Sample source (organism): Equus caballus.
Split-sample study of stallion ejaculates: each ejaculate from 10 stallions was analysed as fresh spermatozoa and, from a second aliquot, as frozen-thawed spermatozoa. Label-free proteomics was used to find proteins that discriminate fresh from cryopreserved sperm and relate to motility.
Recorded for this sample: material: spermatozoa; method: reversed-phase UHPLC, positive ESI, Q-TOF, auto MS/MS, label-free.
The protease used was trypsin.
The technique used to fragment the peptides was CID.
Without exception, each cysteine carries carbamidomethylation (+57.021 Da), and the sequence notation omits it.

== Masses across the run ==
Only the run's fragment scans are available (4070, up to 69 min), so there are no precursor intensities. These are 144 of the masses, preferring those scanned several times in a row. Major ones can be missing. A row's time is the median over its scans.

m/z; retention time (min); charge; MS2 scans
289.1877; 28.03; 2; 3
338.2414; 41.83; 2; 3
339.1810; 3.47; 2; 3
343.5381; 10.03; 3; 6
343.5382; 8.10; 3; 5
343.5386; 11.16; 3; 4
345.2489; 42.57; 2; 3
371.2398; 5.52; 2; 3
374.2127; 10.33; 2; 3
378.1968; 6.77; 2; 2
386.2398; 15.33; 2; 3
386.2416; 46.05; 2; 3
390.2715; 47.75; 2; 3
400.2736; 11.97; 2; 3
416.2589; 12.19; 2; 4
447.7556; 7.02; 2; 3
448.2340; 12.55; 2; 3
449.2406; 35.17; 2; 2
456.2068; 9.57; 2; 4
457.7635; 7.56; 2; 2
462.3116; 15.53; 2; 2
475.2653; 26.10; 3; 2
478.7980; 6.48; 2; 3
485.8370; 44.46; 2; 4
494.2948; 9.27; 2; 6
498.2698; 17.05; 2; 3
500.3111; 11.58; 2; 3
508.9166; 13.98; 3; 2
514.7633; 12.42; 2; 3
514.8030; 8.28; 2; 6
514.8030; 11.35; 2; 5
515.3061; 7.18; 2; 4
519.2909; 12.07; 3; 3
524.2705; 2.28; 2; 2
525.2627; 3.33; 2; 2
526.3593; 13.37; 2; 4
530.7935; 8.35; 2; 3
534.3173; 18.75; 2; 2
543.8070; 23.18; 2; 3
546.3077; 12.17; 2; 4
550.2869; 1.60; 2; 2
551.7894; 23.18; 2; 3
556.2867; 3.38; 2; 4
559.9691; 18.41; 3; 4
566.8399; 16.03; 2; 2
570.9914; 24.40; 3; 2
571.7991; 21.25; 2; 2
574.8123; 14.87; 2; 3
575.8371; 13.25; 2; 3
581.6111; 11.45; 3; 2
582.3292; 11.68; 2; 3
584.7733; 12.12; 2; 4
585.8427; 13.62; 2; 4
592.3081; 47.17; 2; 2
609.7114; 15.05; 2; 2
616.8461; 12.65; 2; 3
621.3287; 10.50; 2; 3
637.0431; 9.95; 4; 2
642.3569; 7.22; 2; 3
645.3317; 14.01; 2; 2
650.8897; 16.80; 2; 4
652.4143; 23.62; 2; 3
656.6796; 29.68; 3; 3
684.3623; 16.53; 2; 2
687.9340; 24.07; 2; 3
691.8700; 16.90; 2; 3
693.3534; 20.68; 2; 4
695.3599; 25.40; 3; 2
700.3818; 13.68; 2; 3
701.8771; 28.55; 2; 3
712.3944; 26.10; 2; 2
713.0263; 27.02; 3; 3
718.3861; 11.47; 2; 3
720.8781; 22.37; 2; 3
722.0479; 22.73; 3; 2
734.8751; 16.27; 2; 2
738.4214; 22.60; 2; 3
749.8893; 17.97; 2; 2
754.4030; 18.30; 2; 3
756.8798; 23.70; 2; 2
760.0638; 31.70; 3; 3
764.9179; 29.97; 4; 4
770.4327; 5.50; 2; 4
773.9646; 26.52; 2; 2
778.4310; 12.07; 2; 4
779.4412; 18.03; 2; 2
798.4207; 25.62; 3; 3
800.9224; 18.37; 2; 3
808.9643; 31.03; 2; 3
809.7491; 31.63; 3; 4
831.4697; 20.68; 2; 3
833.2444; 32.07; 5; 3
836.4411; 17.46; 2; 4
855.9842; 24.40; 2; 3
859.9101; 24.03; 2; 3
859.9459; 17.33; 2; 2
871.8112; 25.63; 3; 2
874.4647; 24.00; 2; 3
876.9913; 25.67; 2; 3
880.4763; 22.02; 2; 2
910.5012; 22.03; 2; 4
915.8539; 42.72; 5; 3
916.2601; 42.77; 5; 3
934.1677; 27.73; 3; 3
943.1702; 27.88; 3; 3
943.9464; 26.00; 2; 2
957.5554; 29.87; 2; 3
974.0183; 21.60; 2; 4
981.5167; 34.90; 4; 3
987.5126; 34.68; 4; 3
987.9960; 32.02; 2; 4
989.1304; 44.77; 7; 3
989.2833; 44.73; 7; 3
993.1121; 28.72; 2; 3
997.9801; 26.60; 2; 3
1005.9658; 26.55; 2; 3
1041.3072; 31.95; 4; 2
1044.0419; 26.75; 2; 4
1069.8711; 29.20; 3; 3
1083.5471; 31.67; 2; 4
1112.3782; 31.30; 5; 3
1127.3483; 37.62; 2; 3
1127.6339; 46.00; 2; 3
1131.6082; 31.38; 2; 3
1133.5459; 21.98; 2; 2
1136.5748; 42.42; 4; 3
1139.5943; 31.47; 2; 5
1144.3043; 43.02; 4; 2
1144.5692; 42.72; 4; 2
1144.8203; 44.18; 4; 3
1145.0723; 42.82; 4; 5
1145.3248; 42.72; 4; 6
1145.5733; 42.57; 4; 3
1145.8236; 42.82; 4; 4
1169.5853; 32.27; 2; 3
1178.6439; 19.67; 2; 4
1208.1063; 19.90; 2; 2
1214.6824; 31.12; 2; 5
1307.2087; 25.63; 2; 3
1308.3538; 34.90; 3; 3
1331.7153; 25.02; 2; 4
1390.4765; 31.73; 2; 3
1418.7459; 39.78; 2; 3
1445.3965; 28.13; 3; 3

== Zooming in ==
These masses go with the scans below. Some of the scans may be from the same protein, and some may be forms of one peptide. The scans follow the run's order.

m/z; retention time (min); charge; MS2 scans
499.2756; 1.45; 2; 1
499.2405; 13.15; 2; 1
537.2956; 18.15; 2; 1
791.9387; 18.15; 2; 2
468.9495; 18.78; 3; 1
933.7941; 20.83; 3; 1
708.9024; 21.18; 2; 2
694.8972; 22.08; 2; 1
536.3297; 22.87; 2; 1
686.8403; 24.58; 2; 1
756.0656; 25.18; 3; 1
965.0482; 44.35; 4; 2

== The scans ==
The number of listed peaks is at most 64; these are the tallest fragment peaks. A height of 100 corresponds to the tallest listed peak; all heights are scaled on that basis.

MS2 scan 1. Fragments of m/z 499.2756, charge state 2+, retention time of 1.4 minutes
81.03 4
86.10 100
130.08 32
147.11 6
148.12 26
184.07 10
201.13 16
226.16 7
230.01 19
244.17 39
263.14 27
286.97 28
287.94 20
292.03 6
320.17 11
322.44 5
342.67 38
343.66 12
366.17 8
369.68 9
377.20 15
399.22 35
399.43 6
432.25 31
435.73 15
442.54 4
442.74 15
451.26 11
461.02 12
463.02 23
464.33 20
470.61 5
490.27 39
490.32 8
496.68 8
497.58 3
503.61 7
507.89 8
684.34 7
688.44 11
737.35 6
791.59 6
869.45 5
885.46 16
Proposed peptides: {"ISIHDREK": "very likely, 90%"}
Source protein: Golgi associated RAB2B interactor family member 3 (GARIN3, A0A9L0SY79)
Fragment matches: y1 (147.11) | y3 (432.25) | y5 (684.34) | y5 2+ (342.67) | y6 2+ (399.22) | b2 (201.13) | b4 (451.26) | y1-NH3 (130.08) | parent-H2O 2+ (490.27) | int(IHD) (366.17) | imm L/I (86.10)

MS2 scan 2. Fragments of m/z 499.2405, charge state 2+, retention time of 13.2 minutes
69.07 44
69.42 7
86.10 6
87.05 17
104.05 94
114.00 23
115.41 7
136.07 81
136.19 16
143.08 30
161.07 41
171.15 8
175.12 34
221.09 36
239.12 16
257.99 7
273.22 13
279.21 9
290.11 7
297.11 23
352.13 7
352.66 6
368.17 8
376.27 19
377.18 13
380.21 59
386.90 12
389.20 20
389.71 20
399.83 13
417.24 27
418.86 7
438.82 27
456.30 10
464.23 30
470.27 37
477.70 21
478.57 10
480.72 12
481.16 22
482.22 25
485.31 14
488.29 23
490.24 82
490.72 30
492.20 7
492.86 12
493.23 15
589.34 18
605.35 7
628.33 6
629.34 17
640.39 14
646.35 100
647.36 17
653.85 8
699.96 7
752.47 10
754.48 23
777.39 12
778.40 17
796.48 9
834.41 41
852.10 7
Proposed peptides: {"YGMGTAIER": "near certain, 99%"}
Source protein: Pyruvate dehydrogenase E1 component subunit alpha (PDHA2, A0A5F5PZG6)
Fragment matches: y1 (175.12) | y3 (417.24) | y4 (488.29) | y5 (589.34) | y6 (646.35) | y7 (777.39) | y7 2+ (389.20) | y8 (834.41) | b2 (221.09) | b3 (352.13) | y4-H2O (470.27) | b5-H2O (492.20) | parent-H2O 2+ (490.24) | parent-NH3 2+ (490.72) | imm L/I (86.10) | imm M (104.05) | imm Y (136.07)

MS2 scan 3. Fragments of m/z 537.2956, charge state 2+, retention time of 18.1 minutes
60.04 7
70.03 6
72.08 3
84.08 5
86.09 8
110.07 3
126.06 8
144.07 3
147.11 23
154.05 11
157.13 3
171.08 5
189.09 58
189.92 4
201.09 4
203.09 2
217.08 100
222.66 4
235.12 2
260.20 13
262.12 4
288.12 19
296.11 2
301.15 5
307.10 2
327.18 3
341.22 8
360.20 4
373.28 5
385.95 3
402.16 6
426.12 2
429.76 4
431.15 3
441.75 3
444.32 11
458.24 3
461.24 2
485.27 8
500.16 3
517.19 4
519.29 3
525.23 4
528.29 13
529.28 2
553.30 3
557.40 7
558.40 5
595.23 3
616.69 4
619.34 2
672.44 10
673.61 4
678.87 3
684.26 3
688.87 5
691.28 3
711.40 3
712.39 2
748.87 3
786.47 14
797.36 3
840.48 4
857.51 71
Proposed peptides: {"SEANDIALLK": "near certain, 99%"}
Source protein: Acrosin (ACR, F6ZRT9)
Fragment matches: y1 (147.11) | y2 (260.20) | y3 (373.28) | y4 (444.32) | y5 (557.40) | y6 (672.44) | y7 (786.47) | y8 (857.51) | b2 (217.08) | b3 (288.12) | b4 (402.16) | b5 (517.19) | y8-NH3 (840.48) | y9-NH3 2+ (485.27) | b5-NH3 (500.16) | b8-NH3 (797.36) | a1 (60.04) | a2 (189.09) | parent-H2O 2+ (528.29) | imm K-NH3 (84.08) | imm L/I (86.09)

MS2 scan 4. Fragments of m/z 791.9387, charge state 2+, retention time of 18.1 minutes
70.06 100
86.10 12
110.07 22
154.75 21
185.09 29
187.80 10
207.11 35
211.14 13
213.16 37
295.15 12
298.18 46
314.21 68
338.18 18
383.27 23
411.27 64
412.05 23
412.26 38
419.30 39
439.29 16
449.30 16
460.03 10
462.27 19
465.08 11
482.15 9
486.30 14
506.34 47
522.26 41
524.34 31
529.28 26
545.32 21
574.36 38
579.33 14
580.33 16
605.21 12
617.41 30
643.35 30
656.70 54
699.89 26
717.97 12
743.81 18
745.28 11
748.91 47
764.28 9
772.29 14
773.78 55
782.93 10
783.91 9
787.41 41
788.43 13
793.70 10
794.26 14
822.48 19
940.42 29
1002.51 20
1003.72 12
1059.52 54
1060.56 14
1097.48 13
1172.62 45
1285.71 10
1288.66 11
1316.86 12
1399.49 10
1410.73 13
Proposed peptides: {"SPILLGSQAHQIYR": "near certain, 99%"}
Source protein: 3-hydroxyisobutyrate dehydrogenase (HIBADH, F6XXT9)
Fragment matches: y2 (338.18) | y4 (579.33) | y6 (787.41) | y8 (1002.51) | y9 (1059.52) | y10 (1172.62) | y11 (1285.71) | y11 2+ (643.35) | y12 2+ (699.89) | b2 (185.09) | b3 (298.18) | b5 (524.34) | b5-H2O (506.34) | parent-H2O 2+ (782.93) | imm P (70.06) | imm L/I (86.10) | imm H (110.07)

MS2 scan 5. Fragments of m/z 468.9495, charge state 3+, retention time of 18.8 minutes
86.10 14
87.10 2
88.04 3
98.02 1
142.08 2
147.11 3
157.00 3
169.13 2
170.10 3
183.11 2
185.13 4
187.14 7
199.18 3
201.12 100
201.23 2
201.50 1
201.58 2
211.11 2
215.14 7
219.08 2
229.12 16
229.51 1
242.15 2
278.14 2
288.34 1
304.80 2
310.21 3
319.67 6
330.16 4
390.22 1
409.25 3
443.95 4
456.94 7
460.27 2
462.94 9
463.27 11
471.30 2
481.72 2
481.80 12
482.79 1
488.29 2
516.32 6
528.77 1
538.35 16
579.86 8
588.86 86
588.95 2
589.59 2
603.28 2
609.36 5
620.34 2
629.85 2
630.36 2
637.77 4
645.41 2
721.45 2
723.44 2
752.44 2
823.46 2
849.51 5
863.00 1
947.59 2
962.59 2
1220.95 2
Proposed peptides: {"DITLLQLHRPAK": "near certain, 99%"}
Source protein: tryptase (LOC100067932, F6UD89)
Fragment matches: y1 (147.11) | y4 (471.30) | y6 (721.45) | y7 (849.51) | y8 (962.59) | y8 2+ (481.80) | y9 2+ (538.35) | y10 2+ (588.86) | y11 2+ (645.41) | b2 (229.12) | b3 (330.16) | y10-H2O 2+ (579.86) | b2-H2O (211.11) | a1 (88.04) | a2 (201.12) | parent-H2O 3+ (462.94) | parent-NH3 3+ (463.27) | int(IT-CO) (187.14) | int(IT) (215.14) | int(LQ) (242.15) | imm L/I (86.10) | imm L/I M+1 (87.10)

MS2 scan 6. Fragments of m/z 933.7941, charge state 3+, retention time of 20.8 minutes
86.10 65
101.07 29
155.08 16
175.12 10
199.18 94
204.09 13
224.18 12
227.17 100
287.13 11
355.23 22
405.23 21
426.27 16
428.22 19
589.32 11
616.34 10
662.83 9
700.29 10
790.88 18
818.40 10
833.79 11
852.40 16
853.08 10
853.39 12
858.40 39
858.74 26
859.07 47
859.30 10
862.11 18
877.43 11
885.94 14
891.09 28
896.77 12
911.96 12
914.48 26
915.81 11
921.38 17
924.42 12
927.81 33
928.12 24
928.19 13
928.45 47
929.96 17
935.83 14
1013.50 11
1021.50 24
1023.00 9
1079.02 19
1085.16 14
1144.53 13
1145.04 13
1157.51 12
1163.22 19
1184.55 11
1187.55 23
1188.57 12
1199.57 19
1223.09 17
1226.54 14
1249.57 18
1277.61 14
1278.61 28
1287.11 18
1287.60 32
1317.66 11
Proposed peptides: {"IIQASMNPSSHKLDEELCQTLTQR": "very likely, 90%"}
Source protein: Spermatogenesis and centriole associated 1 (SPATC1, A0A9L0TIY4)
Fragment matches: y1 (175.12) | y10 (1277.61) | y14 2+ (885.94) | y17 2+ (1021.50) | y20 2+ (1187.55) | y21 2+ (1223.09) | y22 2+ (1287.11) | b2 (227.17) | b3 (355.23) | b4 (426.27) | y14-NH3 2+ (877.43) | y22-NH3 2+ (1278.61) | a2 (199.18) | parent-NH3 3+ (928.12) | int(QAS) (287.13) | imm L/I (86.10) | imm Q (101.07) | parent-NH3 3+ M+1 (928.45) | y22 2+ M+1 (1287.60)

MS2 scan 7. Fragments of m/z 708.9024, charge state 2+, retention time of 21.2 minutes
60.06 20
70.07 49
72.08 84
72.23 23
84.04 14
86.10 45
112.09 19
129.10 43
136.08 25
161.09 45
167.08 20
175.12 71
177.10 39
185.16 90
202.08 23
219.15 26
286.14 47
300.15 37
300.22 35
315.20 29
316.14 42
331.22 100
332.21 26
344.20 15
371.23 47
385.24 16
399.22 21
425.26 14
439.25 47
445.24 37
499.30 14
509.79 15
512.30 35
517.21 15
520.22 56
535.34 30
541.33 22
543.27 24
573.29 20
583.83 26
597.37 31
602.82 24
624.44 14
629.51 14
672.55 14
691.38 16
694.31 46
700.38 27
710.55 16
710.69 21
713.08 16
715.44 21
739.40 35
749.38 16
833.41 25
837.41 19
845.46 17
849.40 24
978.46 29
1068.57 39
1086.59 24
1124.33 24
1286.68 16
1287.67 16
Proposed peptides: {"LVGEIAFQLDRR": "very likely, 85%", "anything else": "long shot, 15%"}
Source protein: Spermatogenesis and centriole associated 1 (SPATC1, A0A9L0TIY4)
Fragment matches: y1 (175.12) | y2 (331.22) | y8 2+ (509.79) | y10 2+ (602.82) | b4 (399.22) | b5 (512.30) | b10 (1086.59) | y4-H2O (541.33) | y11-NH3 (1286.68) | b10-H2O (1068.57) | a2 (185.16) | parent-NH3 2+ (700.38) | int(VGE) (286.14) | int(GEI) (300.15) | imm V (72.08) | imm E-H2O (84.04) | imm L/I (86.10) | imm R-NH3 (112.09) | y11-NH3 M+1 (1287.67)

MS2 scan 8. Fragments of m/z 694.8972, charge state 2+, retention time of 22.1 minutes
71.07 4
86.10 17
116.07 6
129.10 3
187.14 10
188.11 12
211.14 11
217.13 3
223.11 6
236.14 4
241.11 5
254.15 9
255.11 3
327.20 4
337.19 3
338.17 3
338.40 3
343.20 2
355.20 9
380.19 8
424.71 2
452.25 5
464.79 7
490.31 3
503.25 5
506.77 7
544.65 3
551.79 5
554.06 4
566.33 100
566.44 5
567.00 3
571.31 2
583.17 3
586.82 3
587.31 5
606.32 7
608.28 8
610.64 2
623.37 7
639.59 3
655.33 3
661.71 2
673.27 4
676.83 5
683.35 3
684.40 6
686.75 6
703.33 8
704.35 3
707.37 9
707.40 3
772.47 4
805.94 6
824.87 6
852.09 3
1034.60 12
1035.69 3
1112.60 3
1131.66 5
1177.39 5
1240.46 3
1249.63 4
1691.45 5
Proposed peptides: {"GSLPPGPVPEGLIR": "very likely, 90%"}
Source protein: Glutathione S-transferase omega (GSTO1, A0A5F5PZR1)
Fragment matches: y6 (684.40) | y10 (1034.60) | y11 (1131.66) | y11 2+ (566.33) | b4 (355.20) | b5 (452.25) | b7 (606.32) | b4-H2O (337.19) | a4 (327.20) | imm L/I (86.10)

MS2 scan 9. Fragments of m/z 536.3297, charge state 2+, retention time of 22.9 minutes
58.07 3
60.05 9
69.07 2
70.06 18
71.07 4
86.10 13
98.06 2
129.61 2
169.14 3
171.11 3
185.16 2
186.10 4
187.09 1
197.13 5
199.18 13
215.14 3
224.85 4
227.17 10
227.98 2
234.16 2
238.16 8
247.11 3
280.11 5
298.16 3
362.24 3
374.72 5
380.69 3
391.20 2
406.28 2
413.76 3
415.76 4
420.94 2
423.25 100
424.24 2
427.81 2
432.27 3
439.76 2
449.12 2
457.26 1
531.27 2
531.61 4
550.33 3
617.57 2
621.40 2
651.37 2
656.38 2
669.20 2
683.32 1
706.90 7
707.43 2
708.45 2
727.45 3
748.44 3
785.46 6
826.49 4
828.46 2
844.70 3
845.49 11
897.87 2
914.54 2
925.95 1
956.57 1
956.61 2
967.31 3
Proposed peptides: {"ILPPTVYLR": "very likely, 95%"}
Source protein: cysteine--tRNA ligase (CARS2, A0A5F5PX68)
Fragment matches: y4 (550.33) | y5 (651.37) | y6 (748.44) | y6 2+ (374.72) | y7 (845.49) | y7 2+ (423.25) | b2 (227.17) | b6 (621.40) | y7-NH3 (828.46) | a2 (199.18) | imm P (70.06) | imm L/I (86.10)

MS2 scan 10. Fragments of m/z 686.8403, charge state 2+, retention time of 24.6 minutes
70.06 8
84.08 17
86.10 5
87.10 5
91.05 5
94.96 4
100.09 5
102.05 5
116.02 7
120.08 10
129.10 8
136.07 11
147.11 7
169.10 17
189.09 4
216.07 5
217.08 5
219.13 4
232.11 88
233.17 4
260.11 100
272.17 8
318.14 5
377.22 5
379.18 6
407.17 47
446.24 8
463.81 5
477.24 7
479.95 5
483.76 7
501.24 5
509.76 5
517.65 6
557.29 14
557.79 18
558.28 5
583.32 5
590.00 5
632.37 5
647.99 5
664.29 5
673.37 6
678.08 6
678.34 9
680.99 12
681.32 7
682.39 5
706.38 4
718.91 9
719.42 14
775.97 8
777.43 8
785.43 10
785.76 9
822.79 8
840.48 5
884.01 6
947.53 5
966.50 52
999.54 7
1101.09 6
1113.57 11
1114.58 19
Proposed peptides: {"CVFPFIYNGQK": "very likely, 90%"}
Source protein: Fibronectin type-II domain-containing protein (A0A3Q2I063)
Fragment matches: y1 (147.11) | y4 (446.24) | y8 (966.50) | y8 2+ (483.76) | y9 (1113.57) | y9 2+ (557.29) | b2 (260.11) | b3 (407.17) | y1-H2O (129.10) | a2 (232.11) | a3 (379.18) | imm P (70.06) | imm K-NH3 (84.08) | imm L/I (86.10) | imm F (120.08) | imm Y (136.07) | y9 2+ M+1 (557.79)

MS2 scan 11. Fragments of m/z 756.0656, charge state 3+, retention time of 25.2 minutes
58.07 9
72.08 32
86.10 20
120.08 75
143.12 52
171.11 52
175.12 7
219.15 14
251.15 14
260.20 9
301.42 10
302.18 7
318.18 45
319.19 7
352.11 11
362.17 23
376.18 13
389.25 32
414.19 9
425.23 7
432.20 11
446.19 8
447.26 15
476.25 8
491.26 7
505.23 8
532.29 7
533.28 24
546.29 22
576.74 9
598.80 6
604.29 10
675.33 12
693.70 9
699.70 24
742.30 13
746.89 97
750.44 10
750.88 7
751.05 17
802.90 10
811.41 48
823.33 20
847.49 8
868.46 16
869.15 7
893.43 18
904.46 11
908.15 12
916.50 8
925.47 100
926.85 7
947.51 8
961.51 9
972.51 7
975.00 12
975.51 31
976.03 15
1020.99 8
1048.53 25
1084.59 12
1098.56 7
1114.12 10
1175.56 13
Proposed peptides: {"AVFVDLEPTVVDEVRTGTYR": "very likely, 90%"}
Source protein: Tubulin alpha chain (LOC100072403, A0A3Q2HH45)
Fragment matches: y1 (175.12) | y8 2+ (491.26) | y13 2+ (746.89) | y14 2+ (811.41) | y16 2+ (925.47) | y17 2+ (975.00) | y18 2+ (1048.53) | b2 (171.11) | b3 (318.18) | b9 (972.51) | y14-NH3 2+ (802.90) | a2 (143.12) | int(FVD) (362.17) | imm V (72.08) | imm L/I (86.10) | imm F (120.08)

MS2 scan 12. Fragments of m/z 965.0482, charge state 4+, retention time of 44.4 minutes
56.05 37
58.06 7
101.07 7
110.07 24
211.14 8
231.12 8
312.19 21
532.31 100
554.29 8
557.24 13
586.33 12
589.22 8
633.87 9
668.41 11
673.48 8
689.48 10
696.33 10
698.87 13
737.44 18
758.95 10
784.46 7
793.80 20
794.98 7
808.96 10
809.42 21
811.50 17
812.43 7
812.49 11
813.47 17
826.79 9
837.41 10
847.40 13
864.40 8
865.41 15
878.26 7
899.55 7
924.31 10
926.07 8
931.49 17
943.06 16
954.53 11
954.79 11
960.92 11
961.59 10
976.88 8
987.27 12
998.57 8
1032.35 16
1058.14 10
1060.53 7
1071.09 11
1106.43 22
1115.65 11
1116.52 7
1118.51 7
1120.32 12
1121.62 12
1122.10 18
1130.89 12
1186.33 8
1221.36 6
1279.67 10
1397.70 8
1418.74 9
Proposed peptides: {"TPISDRTLLLGVLHVLDALLVHIEGHLQSLATQQR": "toss-up, 60%", "anything else": "toss-up, 40%"}
Source protein: Transmembrane protein 89 (A0A9L0SYS4), if the peptide is right
Fragment matches: y8 (931.49) | y14 2+ (809.42) | y20 2+ (1121.62) | y22 3+ (826.79) | b3 (312.19) | b12 2+ (633.87) | b14 2+ (758.95) | y18-H2O 2+ (998.57) | imm Q (101.07) | imm H (110.07)

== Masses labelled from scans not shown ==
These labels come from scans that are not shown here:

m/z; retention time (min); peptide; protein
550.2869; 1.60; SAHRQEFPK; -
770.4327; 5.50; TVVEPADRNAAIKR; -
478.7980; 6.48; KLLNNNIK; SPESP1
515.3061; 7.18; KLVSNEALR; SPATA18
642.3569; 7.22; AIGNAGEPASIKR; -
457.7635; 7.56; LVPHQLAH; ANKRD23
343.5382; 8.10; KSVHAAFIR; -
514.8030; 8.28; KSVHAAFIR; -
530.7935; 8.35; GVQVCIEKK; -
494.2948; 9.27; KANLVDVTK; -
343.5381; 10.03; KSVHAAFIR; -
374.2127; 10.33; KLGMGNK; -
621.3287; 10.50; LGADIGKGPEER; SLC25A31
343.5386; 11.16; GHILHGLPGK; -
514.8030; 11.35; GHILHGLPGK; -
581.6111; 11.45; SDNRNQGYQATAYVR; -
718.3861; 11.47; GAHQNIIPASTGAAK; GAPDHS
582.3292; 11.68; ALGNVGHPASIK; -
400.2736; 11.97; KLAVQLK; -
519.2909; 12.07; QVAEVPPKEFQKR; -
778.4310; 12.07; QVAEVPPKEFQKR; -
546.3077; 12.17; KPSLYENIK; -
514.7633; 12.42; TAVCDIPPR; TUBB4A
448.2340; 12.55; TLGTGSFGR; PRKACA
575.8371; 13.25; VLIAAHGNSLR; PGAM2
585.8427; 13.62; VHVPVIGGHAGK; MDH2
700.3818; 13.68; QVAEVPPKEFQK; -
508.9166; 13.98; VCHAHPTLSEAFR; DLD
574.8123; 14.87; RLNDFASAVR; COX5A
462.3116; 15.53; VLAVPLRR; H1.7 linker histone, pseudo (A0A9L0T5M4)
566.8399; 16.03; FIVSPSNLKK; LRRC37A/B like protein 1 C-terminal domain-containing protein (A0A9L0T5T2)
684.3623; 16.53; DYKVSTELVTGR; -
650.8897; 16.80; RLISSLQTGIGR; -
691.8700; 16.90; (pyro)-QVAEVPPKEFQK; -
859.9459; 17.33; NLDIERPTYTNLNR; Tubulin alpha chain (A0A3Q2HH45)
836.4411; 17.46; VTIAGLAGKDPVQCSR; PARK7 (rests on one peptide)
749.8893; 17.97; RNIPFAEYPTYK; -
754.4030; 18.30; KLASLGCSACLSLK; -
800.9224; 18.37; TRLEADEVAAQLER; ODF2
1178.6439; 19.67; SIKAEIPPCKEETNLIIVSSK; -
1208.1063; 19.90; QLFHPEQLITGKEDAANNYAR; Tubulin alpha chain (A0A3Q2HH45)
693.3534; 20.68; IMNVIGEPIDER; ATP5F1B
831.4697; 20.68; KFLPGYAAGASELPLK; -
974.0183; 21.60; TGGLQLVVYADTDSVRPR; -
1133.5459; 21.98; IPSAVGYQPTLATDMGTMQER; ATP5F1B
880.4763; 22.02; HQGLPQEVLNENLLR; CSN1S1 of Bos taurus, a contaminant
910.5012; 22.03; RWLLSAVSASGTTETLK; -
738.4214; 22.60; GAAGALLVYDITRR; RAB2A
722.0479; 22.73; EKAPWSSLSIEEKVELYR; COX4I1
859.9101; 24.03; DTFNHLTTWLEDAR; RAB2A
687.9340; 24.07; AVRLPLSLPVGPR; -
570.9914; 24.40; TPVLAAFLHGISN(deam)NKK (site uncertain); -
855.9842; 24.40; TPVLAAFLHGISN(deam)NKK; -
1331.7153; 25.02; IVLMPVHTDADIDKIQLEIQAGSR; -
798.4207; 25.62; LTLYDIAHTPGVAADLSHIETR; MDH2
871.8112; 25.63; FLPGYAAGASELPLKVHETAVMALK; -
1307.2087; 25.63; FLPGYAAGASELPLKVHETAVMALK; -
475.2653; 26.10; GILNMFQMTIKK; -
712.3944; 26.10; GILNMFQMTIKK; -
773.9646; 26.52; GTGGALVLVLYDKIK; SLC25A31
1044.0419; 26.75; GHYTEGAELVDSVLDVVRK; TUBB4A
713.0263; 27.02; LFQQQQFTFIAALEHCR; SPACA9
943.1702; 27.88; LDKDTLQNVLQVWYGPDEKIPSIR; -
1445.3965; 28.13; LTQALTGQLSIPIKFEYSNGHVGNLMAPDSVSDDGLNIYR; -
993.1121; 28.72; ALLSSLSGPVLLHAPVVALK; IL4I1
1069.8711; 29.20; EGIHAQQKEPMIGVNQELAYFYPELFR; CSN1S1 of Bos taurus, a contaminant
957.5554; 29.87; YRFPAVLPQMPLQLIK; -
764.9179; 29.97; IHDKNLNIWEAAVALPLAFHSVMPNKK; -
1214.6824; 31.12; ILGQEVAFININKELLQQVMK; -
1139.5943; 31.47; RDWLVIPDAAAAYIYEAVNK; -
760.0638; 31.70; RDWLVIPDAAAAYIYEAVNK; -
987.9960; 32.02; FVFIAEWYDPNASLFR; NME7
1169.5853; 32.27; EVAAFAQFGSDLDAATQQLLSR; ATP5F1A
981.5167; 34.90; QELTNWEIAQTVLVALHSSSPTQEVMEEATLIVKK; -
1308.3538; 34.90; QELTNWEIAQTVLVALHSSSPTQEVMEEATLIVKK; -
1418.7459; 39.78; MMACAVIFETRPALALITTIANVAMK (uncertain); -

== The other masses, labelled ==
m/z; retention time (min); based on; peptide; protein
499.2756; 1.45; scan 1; ISIHDREK; GARIN3
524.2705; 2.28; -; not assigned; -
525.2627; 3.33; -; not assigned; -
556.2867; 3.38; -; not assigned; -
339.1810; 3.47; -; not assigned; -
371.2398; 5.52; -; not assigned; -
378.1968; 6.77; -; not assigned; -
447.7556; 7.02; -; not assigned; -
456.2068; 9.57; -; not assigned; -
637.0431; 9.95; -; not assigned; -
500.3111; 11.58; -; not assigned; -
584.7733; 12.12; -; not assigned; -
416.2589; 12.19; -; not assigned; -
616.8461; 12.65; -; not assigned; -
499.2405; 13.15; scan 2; YGMGTAIER; PDHA2
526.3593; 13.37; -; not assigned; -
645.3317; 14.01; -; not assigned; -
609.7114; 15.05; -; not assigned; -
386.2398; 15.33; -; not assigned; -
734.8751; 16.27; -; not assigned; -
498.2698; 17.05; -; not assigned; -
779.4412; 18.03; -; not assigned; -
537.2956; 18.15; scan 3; SEANDIALLK; ACR
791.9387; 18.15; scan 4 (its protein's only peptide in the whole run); SPILLGSQAHQIYR; HIBADH (rests on one peptide)
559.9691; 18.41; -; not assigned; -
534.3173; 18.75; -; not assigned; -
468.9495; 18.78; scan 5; DITLLQLHRPAK; tryptase (F6UD89)
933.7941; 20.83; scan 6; IIQASMNPSSHKLDEELCQTLTQR; SPATC1
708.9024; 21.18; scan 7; LVGEIAFQLDRR; SPATC1
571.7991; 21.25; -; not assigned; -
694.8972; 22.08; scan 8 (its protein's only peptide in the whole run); GSLPPGPVPEGLIR; GSTO1 (rests on one peptide)
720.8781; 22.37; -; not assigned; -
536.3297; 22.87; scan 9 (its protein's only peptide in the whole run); ILPPTVYLR; CARS2 (rests on one peptide)
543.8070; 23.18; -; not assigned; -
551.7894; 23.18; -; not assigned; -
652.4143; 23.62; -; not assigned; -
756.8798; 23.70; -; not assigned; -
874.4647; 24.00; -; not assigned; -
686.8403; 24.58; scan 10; CVFPFIYNGQK; Fibronectin type-II domain-containing protein (A0A3Q2I063)
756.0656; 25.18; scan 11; AVFVDLEPTVVDEVRTGTYR; Tubulin alpha chain (A0A3Q2HH45)
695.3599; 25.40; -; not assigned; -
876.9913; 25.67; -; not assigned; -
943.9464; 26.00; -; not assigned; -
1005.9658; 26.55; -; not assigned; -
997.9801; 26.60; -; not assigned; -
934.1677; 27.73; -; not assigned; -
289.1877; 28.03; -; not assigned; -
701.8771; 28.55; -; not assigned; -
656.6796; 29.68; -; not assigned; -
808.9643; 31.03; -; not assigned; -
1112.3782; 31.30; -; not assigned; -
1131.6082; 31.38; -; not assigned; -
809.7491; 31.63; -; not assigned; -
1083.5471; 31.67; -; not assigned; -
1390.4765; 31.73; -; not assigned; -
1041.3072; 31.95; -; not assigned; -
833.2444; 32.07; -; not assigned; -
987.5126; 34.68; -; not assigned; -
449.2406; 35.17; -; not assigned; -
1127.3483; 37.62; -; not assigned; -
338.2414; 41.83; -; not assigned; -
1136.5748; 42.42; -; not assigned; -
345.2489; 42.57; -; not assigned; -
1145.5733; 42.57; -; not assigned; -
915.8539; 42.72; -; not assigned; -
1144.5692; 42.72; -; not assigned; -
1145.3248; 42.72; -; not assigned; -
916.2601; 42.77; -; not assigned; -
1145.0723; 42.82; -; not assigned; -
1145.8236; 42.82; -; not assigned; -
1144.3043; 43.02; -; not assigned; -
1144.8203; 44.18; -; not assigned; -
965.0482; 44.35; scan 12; TPISDRTLLLGVLHVLDALLVHIEGHLQSLATQQR (uncertain); Transmembrane protein 89 (A0A9L0SYS4), if the peptide is right
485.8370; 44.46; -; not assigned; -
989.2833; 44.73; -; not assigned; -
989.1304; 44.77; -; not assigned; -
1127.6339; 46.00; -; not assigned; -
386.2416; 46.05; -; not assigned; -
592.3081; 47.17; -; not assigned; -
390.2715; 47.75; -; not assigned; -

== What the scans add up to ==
- Scans 6 and 7: 2 peptides of Spermatogenesis and centriole associated 1 (SPATC1, A0A9L0TIY4). These scans cover residues 480-491 and 515-538 of its 626 residues.